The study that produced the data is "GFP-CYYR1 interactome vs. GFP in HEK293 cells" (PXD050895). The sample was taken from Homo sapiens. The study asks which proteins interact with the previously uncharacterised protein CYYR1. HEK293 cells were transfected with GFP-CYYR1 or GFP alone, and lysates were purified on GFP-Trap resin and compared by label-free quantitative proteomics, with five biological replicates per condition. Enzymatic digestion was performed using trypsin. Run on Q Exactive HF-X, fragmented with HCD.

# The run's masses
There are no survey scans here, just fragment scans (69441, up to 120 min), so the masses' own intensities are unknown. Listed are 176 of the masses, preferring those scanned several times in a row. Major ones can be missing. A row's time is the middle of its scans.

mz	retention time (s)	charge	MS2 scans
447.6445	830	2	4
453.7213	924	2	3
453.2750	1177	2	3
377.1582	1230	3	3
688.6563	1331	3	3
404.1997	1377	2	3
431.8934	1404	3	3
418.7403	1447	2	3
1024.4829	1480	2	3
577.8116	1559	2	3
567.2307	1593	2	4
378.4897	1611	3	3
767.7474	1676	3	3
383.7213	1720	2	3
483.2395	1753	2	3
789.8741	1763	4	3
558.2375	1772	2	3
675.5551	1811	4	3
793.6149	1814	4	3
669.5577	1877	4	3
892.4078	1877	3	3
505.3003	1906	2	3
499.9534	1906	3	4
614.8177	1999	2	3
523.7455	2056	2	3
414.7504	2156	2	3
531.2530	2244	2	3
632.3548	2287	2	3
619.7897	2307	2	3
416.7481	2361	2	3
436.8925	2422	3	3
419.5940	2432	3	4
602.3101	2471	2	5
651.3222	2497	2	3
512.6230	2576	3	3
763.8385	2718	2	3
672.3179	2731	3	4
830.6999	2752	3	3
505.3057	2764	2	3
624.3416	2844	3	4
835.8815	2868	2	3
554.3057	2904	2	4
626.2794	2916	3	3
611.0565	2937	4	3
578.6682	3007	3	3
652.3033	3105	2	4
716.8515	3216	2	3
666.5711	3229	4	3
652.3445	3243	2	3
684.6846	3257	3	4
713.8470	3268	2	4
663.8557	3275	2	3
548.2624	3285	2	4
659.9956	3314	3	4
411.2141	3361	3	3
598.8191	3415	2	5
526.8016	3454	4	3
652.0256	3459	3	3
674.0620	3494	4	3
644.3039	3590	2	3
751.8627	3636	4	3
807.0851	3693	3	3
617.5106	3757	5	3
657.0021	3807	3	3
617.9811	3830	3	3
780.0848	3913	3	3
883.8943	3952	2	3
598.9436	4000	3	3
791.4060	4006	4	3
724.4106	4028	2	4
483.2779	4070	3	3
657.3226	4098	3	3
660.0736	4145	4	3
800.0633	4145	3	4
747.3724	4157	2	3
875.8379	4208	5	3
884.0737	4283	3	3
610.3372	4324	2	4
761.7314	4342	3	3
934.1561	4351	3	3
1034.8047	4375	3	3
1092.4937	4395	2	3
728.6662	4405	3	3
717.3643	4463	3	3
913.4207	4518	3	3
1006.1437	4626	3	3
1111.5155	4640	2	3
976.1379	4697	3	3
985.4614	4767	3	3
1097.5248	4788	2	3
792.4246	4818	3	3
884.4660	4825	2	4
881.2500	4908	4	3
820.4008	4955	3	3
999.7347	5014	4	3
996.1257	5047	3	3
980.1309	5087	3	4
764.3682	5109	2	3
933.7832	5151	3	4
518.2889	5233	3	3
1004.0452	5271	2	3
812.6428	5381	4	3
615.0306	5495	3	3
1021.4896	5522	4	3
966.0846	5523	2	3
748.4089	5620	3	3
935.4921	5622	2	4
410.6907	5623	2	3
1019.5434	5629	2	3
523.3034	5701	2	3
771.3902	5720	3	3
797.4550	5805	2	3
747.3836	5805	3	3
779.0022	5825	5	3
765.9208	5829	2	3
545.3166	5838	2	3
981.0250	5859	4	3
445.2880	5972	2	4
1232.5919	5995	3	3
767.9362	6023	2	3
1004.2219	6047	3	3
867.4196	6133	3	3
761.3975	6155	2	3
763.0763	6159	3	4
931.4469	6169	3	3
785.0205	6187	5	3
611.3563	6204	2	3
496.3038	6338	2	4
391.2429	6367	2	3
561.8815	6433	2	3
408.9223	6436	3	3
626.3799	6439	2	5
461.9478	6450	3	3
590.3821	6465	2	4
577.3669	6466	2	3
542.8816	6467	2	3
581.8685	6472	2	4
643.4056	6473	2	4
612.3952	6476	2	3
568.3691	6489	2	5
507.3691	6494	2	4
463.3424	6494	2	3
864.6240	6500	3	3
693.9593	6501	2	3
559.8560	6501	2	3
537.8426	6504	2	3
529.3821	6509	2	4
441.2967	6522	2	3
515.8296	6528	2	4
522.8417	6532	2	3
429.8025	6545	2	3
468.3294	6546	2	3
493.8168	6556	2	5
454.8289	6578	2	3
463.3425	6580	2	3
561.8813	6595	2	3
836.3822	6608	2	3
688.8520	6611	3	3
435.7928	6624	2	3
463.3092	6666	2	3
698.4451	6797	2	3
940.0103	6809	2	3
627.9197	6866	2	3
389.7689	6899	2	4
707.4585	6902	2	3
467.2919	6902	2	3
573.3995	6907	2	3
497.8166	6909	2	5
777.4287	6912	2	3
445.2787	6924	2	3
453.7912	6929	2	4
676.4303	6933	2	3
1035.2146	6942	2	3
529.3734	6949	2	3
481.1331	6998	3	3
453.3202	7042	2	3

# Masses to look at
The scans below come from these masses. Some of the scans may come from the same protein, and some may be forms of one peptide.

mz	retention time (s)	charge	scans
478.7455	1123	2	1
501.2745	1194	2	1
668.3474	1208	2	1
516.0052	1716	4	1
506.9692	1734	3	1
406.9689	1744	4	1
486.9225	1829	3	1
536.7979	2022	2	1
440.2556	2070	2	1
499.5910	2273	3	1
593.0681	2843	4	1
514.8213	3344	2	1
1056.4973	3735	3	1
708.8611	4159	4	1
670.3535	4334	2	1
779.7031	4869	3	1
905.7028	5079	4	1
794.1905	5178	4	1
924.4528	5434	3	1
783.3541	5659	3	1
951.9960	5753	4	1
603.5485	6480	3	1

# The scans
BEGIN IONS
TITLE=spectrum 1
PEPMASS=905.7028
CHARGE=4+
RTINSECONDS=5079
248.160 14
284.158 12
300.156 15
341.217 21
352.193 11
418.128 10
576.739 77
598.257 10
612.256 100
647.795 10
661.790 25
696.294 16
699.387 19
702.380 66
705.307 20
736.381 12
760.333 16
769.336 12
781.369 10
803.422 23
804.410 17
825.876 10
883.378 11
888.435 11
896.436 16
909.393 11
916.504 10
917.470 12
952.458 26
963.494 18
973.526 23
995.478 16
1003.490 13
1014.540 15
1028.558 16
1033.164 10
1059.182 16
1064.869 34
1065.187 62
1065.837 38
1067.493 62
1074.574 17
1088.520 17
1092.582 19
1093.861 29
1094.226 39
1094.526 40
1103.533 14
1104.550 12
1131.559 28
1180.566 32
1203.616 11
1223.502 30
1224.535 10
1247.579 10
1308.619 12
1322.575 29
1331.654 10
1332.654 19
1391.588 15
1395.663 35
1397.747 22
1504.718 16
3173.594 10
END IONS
Possible sequences:
1. NIISPPWDFREFEVEKQTAEETGLTPLETSR | 0.90
Protein: Cell division cycle protein 16 homolog (CDC16, Q13042)
Annotated peaks: y_6 702.38, y_28+++ 1093.86, y_29+++ 1131.56, y_7 803.42, y_9 973.53, b_3 341.22, y_12 1332.65, y_10 1074.57, y_11 1203.62, y_8 916.50

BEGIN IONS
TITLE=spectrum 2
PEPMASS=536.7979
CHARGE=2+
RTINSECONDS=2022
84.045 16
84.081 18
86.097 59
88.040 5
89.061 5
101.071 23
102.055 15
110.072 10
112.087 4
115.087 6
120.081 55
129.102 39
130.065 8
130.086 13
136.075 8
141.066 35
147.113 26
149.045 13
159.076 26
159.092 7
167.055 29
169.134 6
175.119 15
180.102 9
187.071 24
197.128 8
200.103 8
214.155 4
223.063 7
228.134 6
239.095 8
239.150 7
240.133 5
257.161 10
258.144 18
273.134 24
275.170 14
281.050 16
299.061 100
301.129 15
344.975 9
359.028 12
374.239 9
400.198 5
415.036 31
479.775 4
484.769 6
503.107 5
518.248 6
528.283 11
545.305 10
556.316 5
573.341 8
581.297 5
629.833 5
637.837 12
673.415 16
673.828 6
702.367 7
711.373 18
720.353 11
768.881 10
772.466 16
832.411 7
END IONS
Possible sequences:
1. NWVKELQR | 0.99
Protein: Ras-related protein Rab-5C (RAB5C, P51148) (or a close relative)
Annotated peaks: L/I immonium 86.10, a_2 273.13, Q immonium 101.07, K-NH3 immonium 84.08, y_6 772.47, E-H2O immonium 84.05, y_1 175.12, b_2 301.13, E immonium 102.06, y_4 545.31, W immonium 159.09, b_3 400.20, y_7++ 479.78, R-NH3 immonium 112.09

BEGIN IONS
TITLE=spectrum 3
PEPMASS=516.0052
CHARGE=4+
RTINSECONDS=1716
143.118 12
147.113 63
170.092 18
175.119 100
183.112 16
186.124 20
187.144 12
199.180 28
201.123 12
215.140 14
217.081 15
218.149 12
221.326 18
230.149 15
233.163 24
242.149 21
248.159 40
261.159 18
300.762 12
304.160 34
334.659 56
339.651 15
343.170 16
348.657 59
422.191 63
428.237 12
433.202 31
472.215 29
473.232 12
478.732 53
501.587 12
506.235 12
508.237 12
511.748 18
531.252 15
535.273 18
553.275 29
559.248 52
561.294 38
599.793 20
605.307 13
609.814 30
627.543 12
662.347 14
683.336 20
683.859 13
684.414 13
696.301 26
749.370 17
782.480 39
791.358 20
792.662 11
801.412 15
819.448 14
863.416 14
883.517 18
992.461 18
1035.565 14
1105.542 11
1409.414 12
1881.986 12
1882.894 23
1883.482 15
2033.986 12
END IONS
Possible sequences:
1. RADESHFLIENSTKEER | 0.99
Protein: DNA topoisomerase 2-binding protein 1 (TOPBP1, Q92547)
Annotated peaks: y_1 175.12, b_7++ 422.19, b_6++ 348.66, b_8++ 478.73, b_5 559.25, y_4 561.29, y_2 304.16, y_3 433.20, y_10++ 609.81, b_4 472.22, y_9++ 553.28, b_6 696.30, internal-FL-CO 233.16, b_10++ 599.79, b_9++ 535.27, internal-FL 261.16, y_8 992.46, precursor-NH3++++ 511.75, y_6 749.37, b_3 343.17, b_6-H2O++ 339.65, a_5 531.25, internal-ES 217.08, internal-TK 230.15, y_5 662.35, y_7 863.42, y_12+++ 501.59, y_9 1105.54

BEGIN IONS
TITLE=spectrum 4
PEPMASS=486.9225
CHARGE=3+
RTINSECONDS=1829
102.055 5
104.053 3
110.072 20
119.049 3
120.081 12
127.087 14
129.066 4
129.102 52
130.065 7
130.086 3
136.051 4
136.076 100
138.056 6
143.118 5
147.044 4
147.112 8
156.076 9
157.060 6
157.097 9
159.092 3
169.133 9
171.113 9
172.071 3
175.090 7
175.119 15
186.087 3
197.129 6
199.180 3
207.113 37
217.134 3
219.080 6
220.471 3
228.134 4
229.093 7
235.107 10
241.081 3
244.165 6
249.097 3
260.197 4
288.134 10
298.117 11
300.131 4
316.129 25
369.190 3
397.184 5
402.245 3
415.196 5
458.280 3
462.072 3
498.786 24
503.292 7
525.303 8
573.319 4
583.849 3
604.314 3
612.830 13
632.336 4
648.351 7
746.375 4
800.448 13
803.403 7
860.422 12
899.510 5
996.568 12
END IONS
Possible sequences:
1. YAGGNPVCVRPTPK | 0.99
Protein: PCNA-associated factor (PCLAF, Q15004)
Annotated peaks: Y immonium 136.08, y_1-H2O 129.10, a_2 207.11, y_9++ 498.79, y_12++ 612.83, y_7 800.45, y_9 996.57, b_2 235.11, y_1 147.11, y_13++ 648.35, internal-GGN 229.09, y_2 244.17, y_8 899.51, internal-AGGN 300.13, y_1-NH3 130.09, y_12-NH3++ 604.31, internal-AGG 186.09

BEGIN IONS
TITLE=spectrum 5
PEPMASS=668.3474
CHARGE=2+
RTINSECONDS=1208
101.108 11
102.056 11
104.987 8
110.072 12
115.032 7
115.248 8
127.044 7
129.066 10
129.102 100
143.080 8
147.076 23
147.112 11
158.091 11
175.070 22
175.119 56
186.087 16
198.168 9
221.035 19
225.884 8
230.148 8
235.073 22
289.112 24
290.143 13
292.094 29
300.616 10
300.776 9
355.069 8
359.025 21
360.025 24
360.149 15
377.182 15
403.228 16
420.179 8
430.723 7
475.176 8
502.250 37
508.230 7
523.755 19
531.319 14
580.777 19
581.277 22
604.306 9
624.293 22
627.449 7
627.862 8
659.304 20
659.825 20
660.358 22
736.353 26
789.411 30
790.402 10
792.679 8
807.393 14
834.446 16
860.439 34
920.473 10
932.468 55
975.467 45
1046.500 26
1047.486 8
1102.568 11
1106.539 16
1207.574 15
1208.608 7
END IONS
Possible sequences:
1. KTADLAPHPEEK | 0.99
Protein: Calcium uptake protein 1, mitochondrial (MICU1, Q9BPX6)
Annotated peaks: y_1-H2O 129.10, y_4 502.25, y_6 736.35, precursor-NH3++ 659.83, b_8 834.45, y_10 1106.54, y_11 1207.57, y_7 807.39, H immonium 110.07, a_1 101.11, y_1 147.11, E immonium 102.06, y_8 920.47, y_11++ 604.31, b_2 230.15
Probably co-isolated: SSNADAEEKLDR (2+, m/z 667.81): b_2 175.07, y_1 175.12, b_3 289.11, y_2 290.14, b_4 360.15, y_3 403.23, b_5 475.18, y_4 531.32, y_5 660.36, y_7 860.44, y_8 975.47, y_9 1046.50

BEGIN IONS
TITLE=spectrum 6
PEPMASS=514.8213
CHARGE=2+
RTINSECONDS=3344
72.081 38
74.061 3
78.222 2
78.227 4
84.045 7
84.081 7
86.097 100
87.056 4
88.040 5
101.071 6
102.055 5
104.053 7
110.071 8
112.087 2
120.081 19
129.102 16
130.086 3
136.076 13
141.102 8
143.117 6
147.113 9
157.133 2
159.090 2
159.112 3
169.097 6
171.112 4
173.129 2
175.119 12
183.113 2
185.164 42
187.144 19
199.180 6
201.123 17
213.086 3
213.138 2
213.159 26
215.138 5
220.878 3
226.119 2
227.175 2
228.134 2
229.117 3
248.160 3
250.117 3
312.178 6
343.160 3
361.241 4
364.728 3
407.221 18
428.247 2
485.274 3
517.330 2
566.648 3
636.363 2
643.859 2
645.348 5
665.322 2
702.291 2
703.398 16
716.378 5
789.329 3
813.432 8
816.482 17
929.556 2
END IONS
Possible sequences:
1. VLLGEGVLTK | 0.50
2. VLIGEGVLTK | 0.50
Protein: Pleckstrin homology domain-containing family F member 1 (PLEKHF1, Q96S99) (or a close relative)
Annotated peaks under the best match: L/I immonium 86.10, a_2 185.16, V immonium 72.08, b_2 213.16, internal-LT-CO 187.14, y_8 816.48, y_1-H2O 129.10, y_7 703.40, y_1 147.11, K-NH3 immonium 84.08, E-H2O immonium 84.05, internal-LL-CO 199.18, internal-LG-CO 143.12, E immonium 102.06, internal-LT 215.14, y_3 361.24, internal-LG 171.11, internal-GEGV 343.16, T immonium 74.06, y_1-NH3 130.09, y_2 248.16, internal-LL 227.18, y_9 929.56, y_5 517.33

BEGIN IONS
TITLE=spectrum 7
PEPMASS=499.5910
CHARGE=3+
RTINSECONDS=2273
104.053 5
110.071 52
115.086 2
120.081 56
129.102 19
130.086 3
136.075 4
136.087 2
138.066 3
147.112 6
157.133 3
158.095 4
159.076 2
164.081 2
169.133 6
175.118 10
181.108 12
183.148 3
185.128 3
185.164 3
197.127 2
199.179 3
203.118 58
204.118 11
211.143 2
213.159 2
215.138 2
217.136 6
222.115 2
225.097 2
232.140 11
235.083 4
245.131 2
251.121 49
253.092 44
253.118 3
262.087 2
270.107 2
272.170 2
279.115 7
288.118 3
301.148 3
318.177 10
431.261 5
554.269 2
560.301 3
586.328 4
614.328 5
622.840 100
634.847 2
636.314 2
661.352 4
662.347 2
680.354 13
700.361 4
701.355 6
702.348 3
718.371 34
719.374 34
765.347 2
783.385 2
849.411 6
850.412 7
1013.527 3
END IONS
Possible sequences:
1. HDPLLREFQEGR | 0.99
Protein: Inositol polyphosphate 5-phosphatase K (INPP5K, Q9BT40)
Annotated peaks: y_10++ 622.84, F immonium 120.08, H immonium 110.07, b_2 253.09, y_11++ 680.35, y_2 232.14, y_1 175.12, y_10-NH3++ 614.33, b_2-H2O 235.08, internal-PL-CO 183.15, y_5 636.31, internal-PL 211.14, y_6 765.35, a_2 225.10
Probably co-isolated: FMGTELNGK (2+, m/z 498.74): y_1 147.11, b_2 279.12, y_3 318.18, y_4 431.26, y_5 560.30, y_6 661.35, y_7 718.37, y_8 849.41

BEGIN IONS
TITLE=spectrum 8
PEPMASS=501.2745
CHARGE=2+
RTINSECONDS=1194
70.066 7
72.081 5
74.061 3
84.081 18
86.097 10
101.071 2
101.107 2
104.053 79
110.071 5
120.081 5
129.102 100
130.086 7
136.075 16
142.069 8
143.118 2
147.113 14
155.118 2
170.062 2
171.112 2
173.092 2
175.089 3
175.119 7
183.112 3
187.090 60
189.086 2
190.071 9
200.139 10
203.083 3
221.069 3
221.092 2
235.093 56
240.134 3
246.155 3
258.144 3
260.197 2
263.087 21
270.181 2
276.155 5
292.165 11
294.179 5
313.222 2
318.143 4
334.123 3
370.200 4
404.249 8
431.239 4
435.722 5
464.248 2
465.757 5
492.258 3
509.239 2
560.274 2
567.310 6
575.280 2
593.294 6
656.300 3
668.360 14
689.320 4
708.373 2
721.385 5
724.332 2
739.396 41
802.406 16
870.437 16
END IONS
Possible sequences:
1. KALNAEEAR | 0.80
2. other | 0.20
Protein: Pre-mRNA-splicing factor SLU7 (SLU7, O95391), if the peptide is right
Annotated peaks: K-NH3 immonium 84.08, y_7 802.41, b_2 200.14, L/I immonium 86.10, y_1 175.12, y_6 689.32, precursor-H2O++ 492.26, y_2 246.16, b_2-NH3 183.11, b_3 313.22, a_1 101.11, y_5 575.28
Probably co-isolated: MMATYKEK (2+, m/z 501.24): y_1 147.11, b_2 263.09, y_2 276.16, b_3 334.12, y_3 404.25, y_4 567.31, y_5 668.36, y_6 739.40, y_7 870.44

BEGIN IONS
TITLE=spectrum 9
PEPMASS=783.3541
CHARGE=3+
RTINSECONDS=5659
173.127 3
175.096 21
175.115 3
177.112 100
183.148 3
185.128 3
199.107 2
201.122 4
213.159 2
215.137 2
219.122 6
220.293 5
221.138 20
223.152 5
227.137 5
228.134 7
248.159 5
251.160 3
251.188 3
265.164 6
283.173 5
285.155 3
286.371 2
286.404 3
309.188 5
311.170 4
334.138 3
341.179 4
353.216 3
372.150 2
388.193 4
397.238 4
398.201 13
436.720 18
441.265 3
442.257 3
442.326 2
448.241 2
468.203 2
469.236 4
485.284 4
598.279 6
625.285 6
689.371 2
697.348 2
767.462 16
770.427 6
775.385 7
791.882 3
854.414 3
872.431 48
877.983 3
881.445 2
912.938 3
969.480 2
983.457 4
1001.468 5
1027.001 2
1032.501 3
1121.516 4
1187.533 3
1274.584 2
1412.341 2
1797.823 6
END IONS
Possible sequences:
1. [+42.0106]-ALNGAEVDDFSWEPPTEAETK | 0.99
Protein: Protein ZNRD2 (ZNRD2, O60232)
Annotated peaks: y_8 872.43, y_8++ 436.72, b_4 398.20, y_7 775.39, b_6 598.28, y_9 1001.47, y_2 248.16, b_2 227.14, y_9-H2O 983.46, b_5 469.24, b_3 341.18, y_7++ 388.19, y_8-H2O 854.41, internal-LNG 285.16, internal-NGAE 372.15, y_11 1274.58, y_4 448.24, b_7 697.35

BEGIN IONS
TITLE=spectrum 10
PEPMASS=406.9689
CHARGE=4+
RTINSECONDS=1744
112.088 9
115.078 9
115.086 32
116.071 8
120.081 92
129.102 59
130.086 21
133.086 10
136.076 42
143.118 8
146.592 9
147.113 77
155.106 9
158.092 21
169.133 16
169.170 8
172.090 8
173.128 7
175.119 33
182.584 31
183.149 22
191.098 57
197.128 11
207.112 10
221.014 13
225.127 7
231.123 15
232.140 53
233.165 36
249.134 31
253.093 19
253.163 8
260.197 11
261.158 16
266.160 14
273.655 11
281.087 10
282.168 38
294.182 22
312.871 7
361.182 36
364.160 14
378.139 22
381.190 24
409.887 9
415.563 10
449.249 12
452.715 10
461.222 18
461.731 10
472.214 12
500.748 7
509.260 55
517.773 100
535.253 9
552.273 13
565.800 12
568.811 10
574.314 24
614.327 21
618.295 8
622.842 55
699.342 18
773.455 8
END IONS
Compared with scan 7, the neutral mass is about 128.10 Da heavier. Recurring here: that scan's y_1, y_2 and y_10++. Shifted by that mass: scan 7's b_2 to 381.19 (b_3 here).
Possible sequences:
1. KHDPLLREFQEGR | 0.99
Protein: Inositol polyphosphate 5-phosphatase K (INPP5K, Q9BT40)
Annotated peaks: y_8++ 517.77, F immonium 120.08, b_3++ 191.10, y_8-NH3++ 509.26, y_10++ 622.84, y_2 232.14, y_3 361.18, y_1 175.12, b_2-NH3 249.13, b_3-NH3++ 182.58, b_3 381.19, y_9++ 574.31, y_10-NH3++ 614.33, y_1-NH3 158.09, internal-HD 253.09, b_3-NH3 364.16, b_2 266.16, y_4-NH3 472.21, y_9-NH3++ 565.80, b_9++ 568.81, y_7-NH3++ 452.72, y_10+++ 415.56, R-NH3 immonium 112.09, y_5-H2O 618.30, y_3-H2O++ 172.09

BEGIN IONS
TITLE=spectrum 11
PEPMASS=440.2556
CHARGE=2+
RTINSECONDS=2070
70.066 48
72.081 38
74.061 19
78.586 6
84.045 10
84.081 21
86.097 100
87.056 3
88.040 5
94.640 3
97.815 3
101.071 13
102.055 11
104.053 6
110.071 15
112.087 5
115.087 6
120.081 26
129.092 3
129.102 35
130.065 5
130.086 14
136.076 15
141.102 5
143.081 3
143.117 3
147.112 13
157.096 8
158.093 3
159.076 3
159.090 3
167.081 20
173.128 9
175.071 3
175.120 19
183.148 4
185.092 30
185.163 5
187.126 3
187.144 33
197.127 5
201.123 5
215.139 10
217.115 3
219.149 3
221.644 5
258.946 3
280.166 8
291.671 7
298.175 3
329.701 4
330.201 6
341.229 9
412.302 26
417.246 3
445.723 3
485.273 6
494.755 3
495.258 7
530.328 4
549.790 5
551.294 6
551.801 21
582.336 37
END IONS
Possible sequences:
1. SPLIGHQK | 0.65
2. other | 0.35
Protein: Zinc finger protein 658 (ZNF658, Q5TYW1) (or a close relative), if the peptide is right
Annotated peaks: L/I immonium 86.10, P immonium 70.07, y_5 582.34, y_1-H2O 129.10, b_2 185.09, K-NH3 immonium 84.08, b_2-H2O 167.08, H immonium 110.07, y_1-NH3 130.09, Q immonium 101.07, y_1 147.11, Q-NH3 immonium 84.05, b_3-H2O 280.17, a_2 157.10, y_5++ 291.67, b_3 298.18

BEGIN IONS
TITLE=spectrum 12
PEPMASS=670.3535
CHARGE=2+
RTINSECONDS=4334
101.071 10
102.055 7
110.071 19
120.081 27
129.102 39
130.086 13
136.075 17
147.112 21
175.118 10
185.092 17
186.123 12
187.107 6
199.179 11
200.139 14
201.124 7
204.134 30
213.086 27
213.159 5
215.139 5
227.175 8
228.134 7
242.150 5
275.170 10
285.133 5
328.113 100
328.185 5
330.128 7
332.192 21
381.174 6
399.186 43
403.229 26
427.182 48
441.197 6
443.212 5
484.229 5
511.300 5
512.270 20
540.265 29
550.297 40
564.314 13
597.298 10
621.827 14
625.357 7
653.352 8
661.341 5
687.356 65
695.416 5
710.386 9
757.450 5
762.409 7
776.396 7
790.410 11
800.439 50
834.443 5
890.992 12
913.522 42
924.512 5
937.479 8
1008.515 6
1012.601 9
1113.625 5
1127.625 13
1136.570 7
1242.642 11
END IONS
Possible sequences: no confident match

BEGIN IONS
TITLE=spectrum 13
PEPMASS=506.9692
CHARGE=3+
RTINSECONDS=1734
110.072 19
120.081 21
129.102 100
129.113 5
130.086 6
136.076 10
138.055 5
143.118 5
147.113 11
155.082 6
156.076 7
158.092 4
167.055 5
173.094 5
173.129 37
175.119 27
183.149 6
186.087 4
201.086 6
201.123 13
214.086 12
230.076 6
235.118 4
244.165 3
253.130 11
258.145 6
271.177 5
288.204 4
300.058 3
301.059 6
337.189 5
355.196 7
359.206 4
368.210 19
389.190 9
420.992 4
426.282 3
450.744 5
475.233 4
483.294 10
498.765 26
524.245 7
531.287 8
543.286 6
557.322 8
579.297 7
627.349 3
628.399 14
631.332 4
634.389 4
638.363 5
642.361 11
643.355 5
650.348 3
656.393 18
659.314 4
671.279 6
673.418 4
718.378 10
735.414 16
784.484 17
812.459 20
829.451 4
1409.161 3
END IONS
Possible sequences:
1. RGLVMVKPGSIKPH | 0.99
Protein: Elongation factor Tu, mitochondrial (TUFM, P49411)
Annotated peaks: y_7++ 368.21, H immonium 110.07, b_6 656.39, b_7 784.48, y_7 735.41, a_6 628.40, y_2 253.13, internal-PGSIK 483.29, b_5 557.32, y_1 156.08, internal-PGSI 355.20, internal-GSI 258.15, y_6 638.36, a_1 129.11, y_2-H2O 235.12, y_7-H2O++ 359.21, b_4 426.28

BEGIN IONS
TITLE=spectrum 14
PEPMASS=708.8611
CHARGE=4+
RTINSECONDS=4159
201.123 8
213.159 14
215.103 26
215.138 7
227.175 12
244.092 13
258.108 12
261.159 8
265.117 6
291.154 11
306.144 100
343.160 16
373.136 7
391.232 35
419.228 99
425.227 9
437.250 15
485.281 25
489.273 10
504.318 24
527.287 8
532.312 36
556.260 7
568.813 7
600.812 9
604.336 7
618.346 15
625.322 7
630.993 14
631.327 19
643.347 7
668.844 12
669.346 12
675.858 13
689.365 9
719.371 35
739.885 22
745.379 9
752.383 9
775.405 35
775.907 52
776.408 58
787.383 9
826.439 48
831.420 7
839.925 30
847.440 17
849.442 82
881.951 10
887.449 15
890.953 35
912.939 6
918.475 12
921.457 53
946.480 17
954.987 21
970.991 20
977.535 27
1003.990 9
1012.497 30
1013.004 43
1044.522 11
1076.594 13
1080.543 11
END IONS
Possible sequences:
1. VLAEGGFAFVYEAQDVGSGREYALKR | 0.90
Protein: Cyclin-G-associated kinase (GAK, O14976)
Annotated peaks: y_14++ 2nd isotope 776.41, y_16++ 921.46, y_14++ isotope 775.91, y_14++ 775.41, y_15++ 839.93, y_13++ 739.89, y_17++ 970.99, y_11++ 618.35, b_2 213.16, y_12++ 675.86, y_18++ 1044.52, b_8 745.38, y_15-NH3++ 831.42, y_10++ 568.81, y_16-NH3++ 912.94

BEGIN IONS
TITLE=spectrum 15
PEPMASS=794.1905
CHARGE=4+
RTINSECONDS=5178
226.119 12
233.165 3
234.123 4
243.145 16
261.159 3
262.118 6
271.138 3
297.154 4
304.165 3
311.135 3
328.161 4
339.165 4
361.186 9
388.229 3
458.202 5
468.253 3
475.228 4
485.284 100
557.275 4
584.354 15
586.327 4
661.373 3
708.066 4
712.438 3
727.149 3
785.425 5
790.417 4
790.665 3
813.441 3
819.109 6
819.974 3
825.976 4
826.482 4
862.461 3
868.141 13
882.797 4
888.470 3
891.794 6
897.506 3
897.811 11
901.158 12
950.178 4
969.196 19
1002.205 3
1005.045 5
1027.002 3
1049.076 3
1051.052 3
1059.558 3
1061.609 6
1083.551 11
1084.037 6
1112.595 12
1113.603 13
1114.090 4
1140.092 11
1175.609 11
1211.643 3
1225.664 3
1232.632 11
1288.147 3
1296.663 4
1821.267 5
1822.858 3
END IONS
Possible sequences: unidentified

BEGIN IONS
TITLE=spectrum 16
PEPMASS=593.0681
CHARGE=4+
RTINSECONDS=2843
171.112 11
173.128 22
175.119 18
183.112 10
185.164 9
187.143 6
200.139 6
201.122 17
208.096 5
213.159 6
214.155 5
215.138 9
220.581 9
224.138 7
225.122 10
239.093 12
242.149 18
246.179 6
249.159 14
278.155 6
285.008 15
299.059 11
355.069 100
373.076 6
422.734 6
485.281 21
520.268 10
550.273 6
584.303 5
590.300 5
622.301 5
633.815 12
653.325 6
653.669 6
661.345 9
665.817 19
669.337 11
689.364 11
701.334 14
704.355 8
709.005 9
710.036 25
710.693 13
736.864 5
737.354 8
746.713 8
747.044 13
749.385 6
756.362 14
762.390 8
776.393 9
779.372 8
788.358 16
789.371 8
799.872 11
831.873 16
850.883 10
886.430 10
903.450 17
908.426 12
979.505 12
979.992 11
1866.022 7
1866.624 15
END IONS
Possible sequences:
1. LQGIDLDRTVQQVNQEKQEK | 0.60
2. other | 0.40
Protein: DNA repair protein RAD50 (RAD50, Q92878), if the peptide is right
Annotated peaks: y_18+++ 710.04, b_2 242.15, y_7 903.45, y_16++ 979.51, y_7-NH3 886.43, b_2-NH3 225.12, y_5 661.35, b_2-H2O 224.14, y_16+++ 653.33, a_2 214.16

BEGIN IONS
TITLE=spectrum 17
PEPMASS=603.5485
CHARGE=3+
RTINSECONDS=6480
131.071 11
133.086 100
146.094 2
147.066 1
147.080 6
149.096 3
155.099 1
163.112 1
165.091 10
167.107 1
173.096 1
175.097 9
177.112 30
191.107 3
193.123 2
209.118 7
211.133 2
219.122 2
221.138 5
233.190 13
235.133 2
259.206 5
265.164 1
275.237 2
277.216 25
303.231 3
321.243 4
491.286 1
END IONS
Possible sequences: no reliable match

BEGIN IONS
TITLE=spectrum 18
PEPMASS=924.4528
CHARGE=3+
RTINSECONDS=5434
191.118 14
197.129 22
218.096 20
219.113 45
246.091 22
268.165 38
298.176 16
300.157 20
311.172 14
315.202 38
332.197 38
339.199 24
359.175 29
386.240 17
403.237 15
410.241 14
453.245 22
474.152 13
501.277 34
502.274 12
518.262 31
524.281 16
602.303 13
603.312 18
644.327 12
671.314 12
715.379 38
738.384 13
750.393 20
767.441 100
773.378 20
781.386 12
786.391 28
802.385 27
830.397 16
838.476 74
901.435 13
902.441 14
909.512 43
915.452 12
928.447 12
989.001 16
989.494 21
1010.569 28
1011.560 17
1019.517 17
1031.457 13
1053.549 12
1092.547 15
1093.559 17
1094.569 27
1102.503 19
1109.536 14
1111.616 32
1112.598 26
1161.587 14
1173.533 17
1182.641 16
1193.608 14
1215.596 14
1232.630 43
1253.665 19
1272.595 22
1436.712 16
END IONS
Possible sequences:
1. NMITGTAPLDGCILVVAANDGPM[+15.9949]PQTR | 0.90
Protein: Elongation factor Tu, mitochondrial (TUFM, P49411)
Annotated peaks: y_4 501.28, b_3 359.18, b_8 786.39, y_7 802.39, y_12 1272.60, b_2 246.09, a_2 218.10, y_10 1102.50, y_11 1173.53, y_11-CH4SO 1109.54, y_9 1031.46, y_18-NH3++ 928.45, b_7-H2O 671.31

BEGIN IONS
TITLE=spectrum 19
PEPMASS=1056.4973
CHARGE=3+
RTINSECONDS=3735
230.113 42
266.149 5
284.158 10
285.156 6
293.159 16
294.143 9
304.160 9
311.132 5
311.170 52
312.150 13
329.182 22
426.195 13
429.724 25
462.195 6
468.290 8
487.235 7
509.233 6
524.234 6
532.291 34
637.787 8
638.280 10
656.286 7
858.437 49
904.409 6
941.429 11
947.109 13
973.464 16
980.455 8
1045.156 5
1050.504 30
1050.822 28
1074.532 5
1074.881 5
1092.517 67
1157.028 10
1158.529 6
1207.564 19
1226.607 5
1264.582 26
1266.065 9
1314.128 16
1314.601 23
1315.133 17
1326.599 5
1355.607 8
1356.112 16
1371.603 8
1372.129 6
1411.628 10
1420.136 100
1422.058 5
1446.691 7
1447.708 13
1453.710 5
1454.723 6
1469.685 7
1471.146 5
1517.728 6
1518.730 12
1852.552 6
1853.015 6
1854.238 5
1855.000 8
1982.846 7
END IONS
Possible sequences:
1. QTVPDVNTEPSQNEQIIWDDPTAREER | 0.90
Protein: DNA topoisomerase 2-binding protein 1 (TOPBP1, Q92547)
Annotated peaks: y_24++ 1420.14, y_18++ 1092.52, b_3-H2O 311.17, y_7 858.44, b_2 230.11, precursor-H2O+++ 1050.50, precursor-NH3+++ 1050.82, y_21++ 1264.58, y_7++ 429.72, b_3 329.18, y_20++ 1207.56, y_8 973.46, y_22++ 1314.13, y_24+++ 947.11, internal-PDVN 426.20, b_3-NH3 312.15, y_24-NH3++ 1411.63, y_19++ 1157.03, y_2 304.16, y_10++ 637.79, y_8++ 487.24, internal-PDVNTE 656.29, y_25++ 1469.69, b_5-NH3 524.23

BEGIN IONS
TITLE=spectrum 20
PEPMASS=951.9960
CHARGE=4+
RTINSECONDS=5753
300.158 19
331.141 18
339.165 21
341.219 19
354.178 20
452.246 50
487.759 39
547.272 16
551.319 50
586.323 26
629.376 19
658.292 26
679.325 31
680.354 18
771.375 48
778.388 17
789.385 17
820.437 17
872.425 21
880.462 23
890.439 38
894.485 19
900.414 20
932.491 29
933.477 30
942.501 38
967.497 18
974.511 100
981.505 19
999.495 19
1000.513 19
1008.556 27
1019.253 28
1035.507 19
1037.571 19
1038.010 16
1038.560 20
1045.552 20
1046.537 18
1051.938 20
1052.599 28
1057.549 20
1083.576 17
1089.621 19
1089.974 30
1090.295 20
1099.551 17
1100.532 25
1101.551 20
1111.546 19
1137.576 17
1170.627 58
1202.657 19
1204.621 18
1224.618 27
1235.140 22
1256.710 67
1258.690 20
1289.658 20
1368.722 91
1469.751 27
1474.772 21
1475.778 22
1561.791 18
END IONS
Possible sequences:
1. AMQAAGQIPATALLPTM[+15.9949]TPDGLAVTPTPVPVVGSQMTR | 0.90
Protein: Splicing factor U2AF 65 kDa subunit (U2AF2, P26368)
Annotated peaks: y_9 974.51, y_13 1368.72, y_11 1170.63, b_8 771.38, y_9++ 487.76, y_6 679.33, y_14 1469.75, b_13 1224.62, b_7 658.29, b_12 1111.55, internal-GLAV 341.22, b_3 331.14, y_16++ 820.44, y_7 778.39

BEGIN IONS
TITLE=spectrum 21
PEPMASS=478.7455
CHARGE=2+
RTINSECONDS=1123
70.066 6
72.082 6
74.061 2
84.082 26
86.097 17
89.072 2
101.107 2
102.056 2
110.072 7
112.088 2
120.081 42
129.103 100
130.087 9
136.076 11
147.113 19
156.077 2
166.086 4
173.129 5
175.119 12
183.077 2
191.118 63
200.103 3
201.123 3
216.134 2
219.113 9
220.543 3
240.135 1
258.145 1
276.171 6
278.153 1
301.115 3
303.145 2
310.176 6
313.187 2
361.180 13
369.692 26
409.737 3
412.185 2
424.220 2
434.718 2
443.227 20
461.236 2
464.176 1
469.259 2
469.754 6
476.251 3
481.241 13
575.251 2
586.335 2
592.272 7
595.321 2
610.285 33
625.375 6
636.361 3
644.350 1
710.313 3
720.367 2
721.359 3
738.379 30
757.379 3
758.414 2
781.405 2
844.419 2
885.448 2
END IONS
Possible sequences:
1. AFKEGNYK | 0.99
Protein: DnaJ homolog subfamily C member 7 (DNAJC7, Q99615)
Annotated peaks: y_1-H2O 129.10, a_2 191.12, F immonium 120.08, y_5 610.29, y_6 738.38, K-NH3 immonium 84.08, y_6++ 369.69, y_7++ 443.23, y_1 147.11, y_4 481.24, y_6-NH3++ 361.18, Y immonium 136.08, b_2 219.11, y_1-NH3 130.09, y_5-H2O 592.27, internal-FK 276.17, y_2 310.18, b_4 476.25, y_6-NH3 721.36, internal-EGN 301.12, y_6-H2O 720.37, y_7 885.45, E immonium 102.06, y_7-NH3++ 434.72, y_3 424.22, K immonium 101.11, internal-EGNY 464.18, internal-KE 258.15, internal-KE-H2O 240.14

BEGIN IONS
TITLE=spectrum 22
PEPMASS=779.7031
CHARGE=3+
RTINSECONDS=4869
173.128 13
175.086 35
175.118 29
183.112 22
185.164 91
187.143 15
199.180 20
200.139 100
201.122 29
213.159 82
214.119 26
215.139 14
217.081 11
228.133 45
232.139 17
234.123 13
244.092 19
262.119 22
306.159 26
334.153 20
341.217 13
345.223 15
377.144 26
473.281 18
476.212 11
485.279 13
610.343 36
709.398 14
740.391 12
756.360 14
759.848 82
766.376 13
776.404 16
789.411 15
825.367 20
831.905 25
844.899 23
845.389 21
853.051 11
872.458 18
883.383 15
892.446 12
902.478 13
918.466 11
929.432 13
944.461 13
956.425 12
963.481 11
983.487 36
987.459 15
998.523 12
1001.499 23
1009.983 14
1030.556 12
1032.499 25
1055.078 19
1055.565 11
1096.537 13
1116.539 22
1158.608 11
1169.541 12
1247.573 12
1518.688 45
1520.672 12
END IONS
Possible sequences:
1. LVVNFDMPSSMDEYVHQIGR | 0.99
Protein: Probable ATP-dependent RNA helicase DDX59 (DDX59, Q5T1V6)
Annotated peaks: a_2 185.16, y_13++ 759.85, b_2 213.16, y_13 1518.69, y_8-H2O 983.49, y_5 610.34, y_1 175.12, internal-NFD 377.14, y_8 1001.50, y_9 1116.54, y_14++ 825.37, y_7 872.46, y_4 473.28, y_2 232.14, y_3 345.22, y_6 709.40, y_10 1247.57, y_16++ 956.43, internal-VNFD 476.21

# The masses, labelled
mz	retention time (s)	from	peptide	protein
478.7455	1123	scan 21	AFKEGNYK	DNAJC7
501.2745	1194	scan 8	KALNAEEAR (uncertain)	SLU7, if the peptide is right
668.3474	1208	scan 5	KTADLAPHPEEK	MICU1
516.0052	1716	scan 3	RADESHFLIENSTKEER	TOPBP1
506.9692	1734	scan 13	RGLVMVKPGSIKPH	TUFM
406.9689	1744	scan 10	KHDPLLREFQEGR	INPP5K
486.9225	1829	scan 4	YAGGNPVCVRPTPK	PCLAF
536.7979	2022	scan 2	NWVKELQR	RAB5C (or a close relative)
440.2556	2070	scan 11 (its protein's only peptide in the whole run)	SPLIGHQK (uncertain)	ZNF658 (or a close relative), if the peptide is right (rests on one peptide)
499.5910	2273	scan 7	HDPLLREFQEGR	INPP5K
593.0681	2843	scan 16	LQGIDLDRTVQQVNQEKQEK (uncertain)	RAD50, if the peptide is right
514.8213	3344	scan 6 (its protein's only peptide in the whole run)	VLLGEGVLTK (I or L uncertain)	PLEKHF1 (or a close relative) (rests on one peptide)
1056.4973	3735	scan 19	QTVPDVNTEPSQNEQIIWDDPTAREER	TOPBP1
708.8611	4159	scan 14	VLAEGGFAFVYEAQDVGSGREYALKR	GAK
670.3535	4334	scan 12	unlabelled	-
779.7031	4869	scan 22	LVVNFDMPSSMDEYVHQIGR	DDX59
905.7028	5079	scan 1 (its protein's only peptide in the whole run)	NIISPPWDFREFEVEKQTAEETGLTPLETSR	CDC16 (rests on one peptide)
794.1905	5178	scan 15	unlabelled	-
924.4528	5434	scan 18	NMITGTAPLDGCILVVAANDGPM[+15.9949]PQTR	TUFM
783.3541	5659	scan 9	[+42.0106]-ALNGAEVDDFSWEPPTEAETK	ZNRD2
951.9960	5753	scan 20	AMQAAGQIPATALLPTM[+15.9949]TPDGLAVTPTPVPVVGSQMTR	U2AF2
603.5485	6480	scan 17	unlabelled	-

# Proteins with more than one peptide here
- Scans 3 and 19: 2 peptides of DNA topoisomerase 2-binding protein 1 (TOPBP1, Q92547). These scans cover residues 730-746 and 1128-1154 of its 1522 residues.
- Scans 7 and 10: 2 peptides of Inositol polyphosphate 5-phosphatase K (INPP5K, Q9BT40). These scans cover residues 228-240 of its 448 residues.
- Scans 13 and 18: 2 peptides of Elongation factor Tu, mitochondrial (TUFM, P49411). These scans cover residues 139-165 and 339-352 of its 455 residues.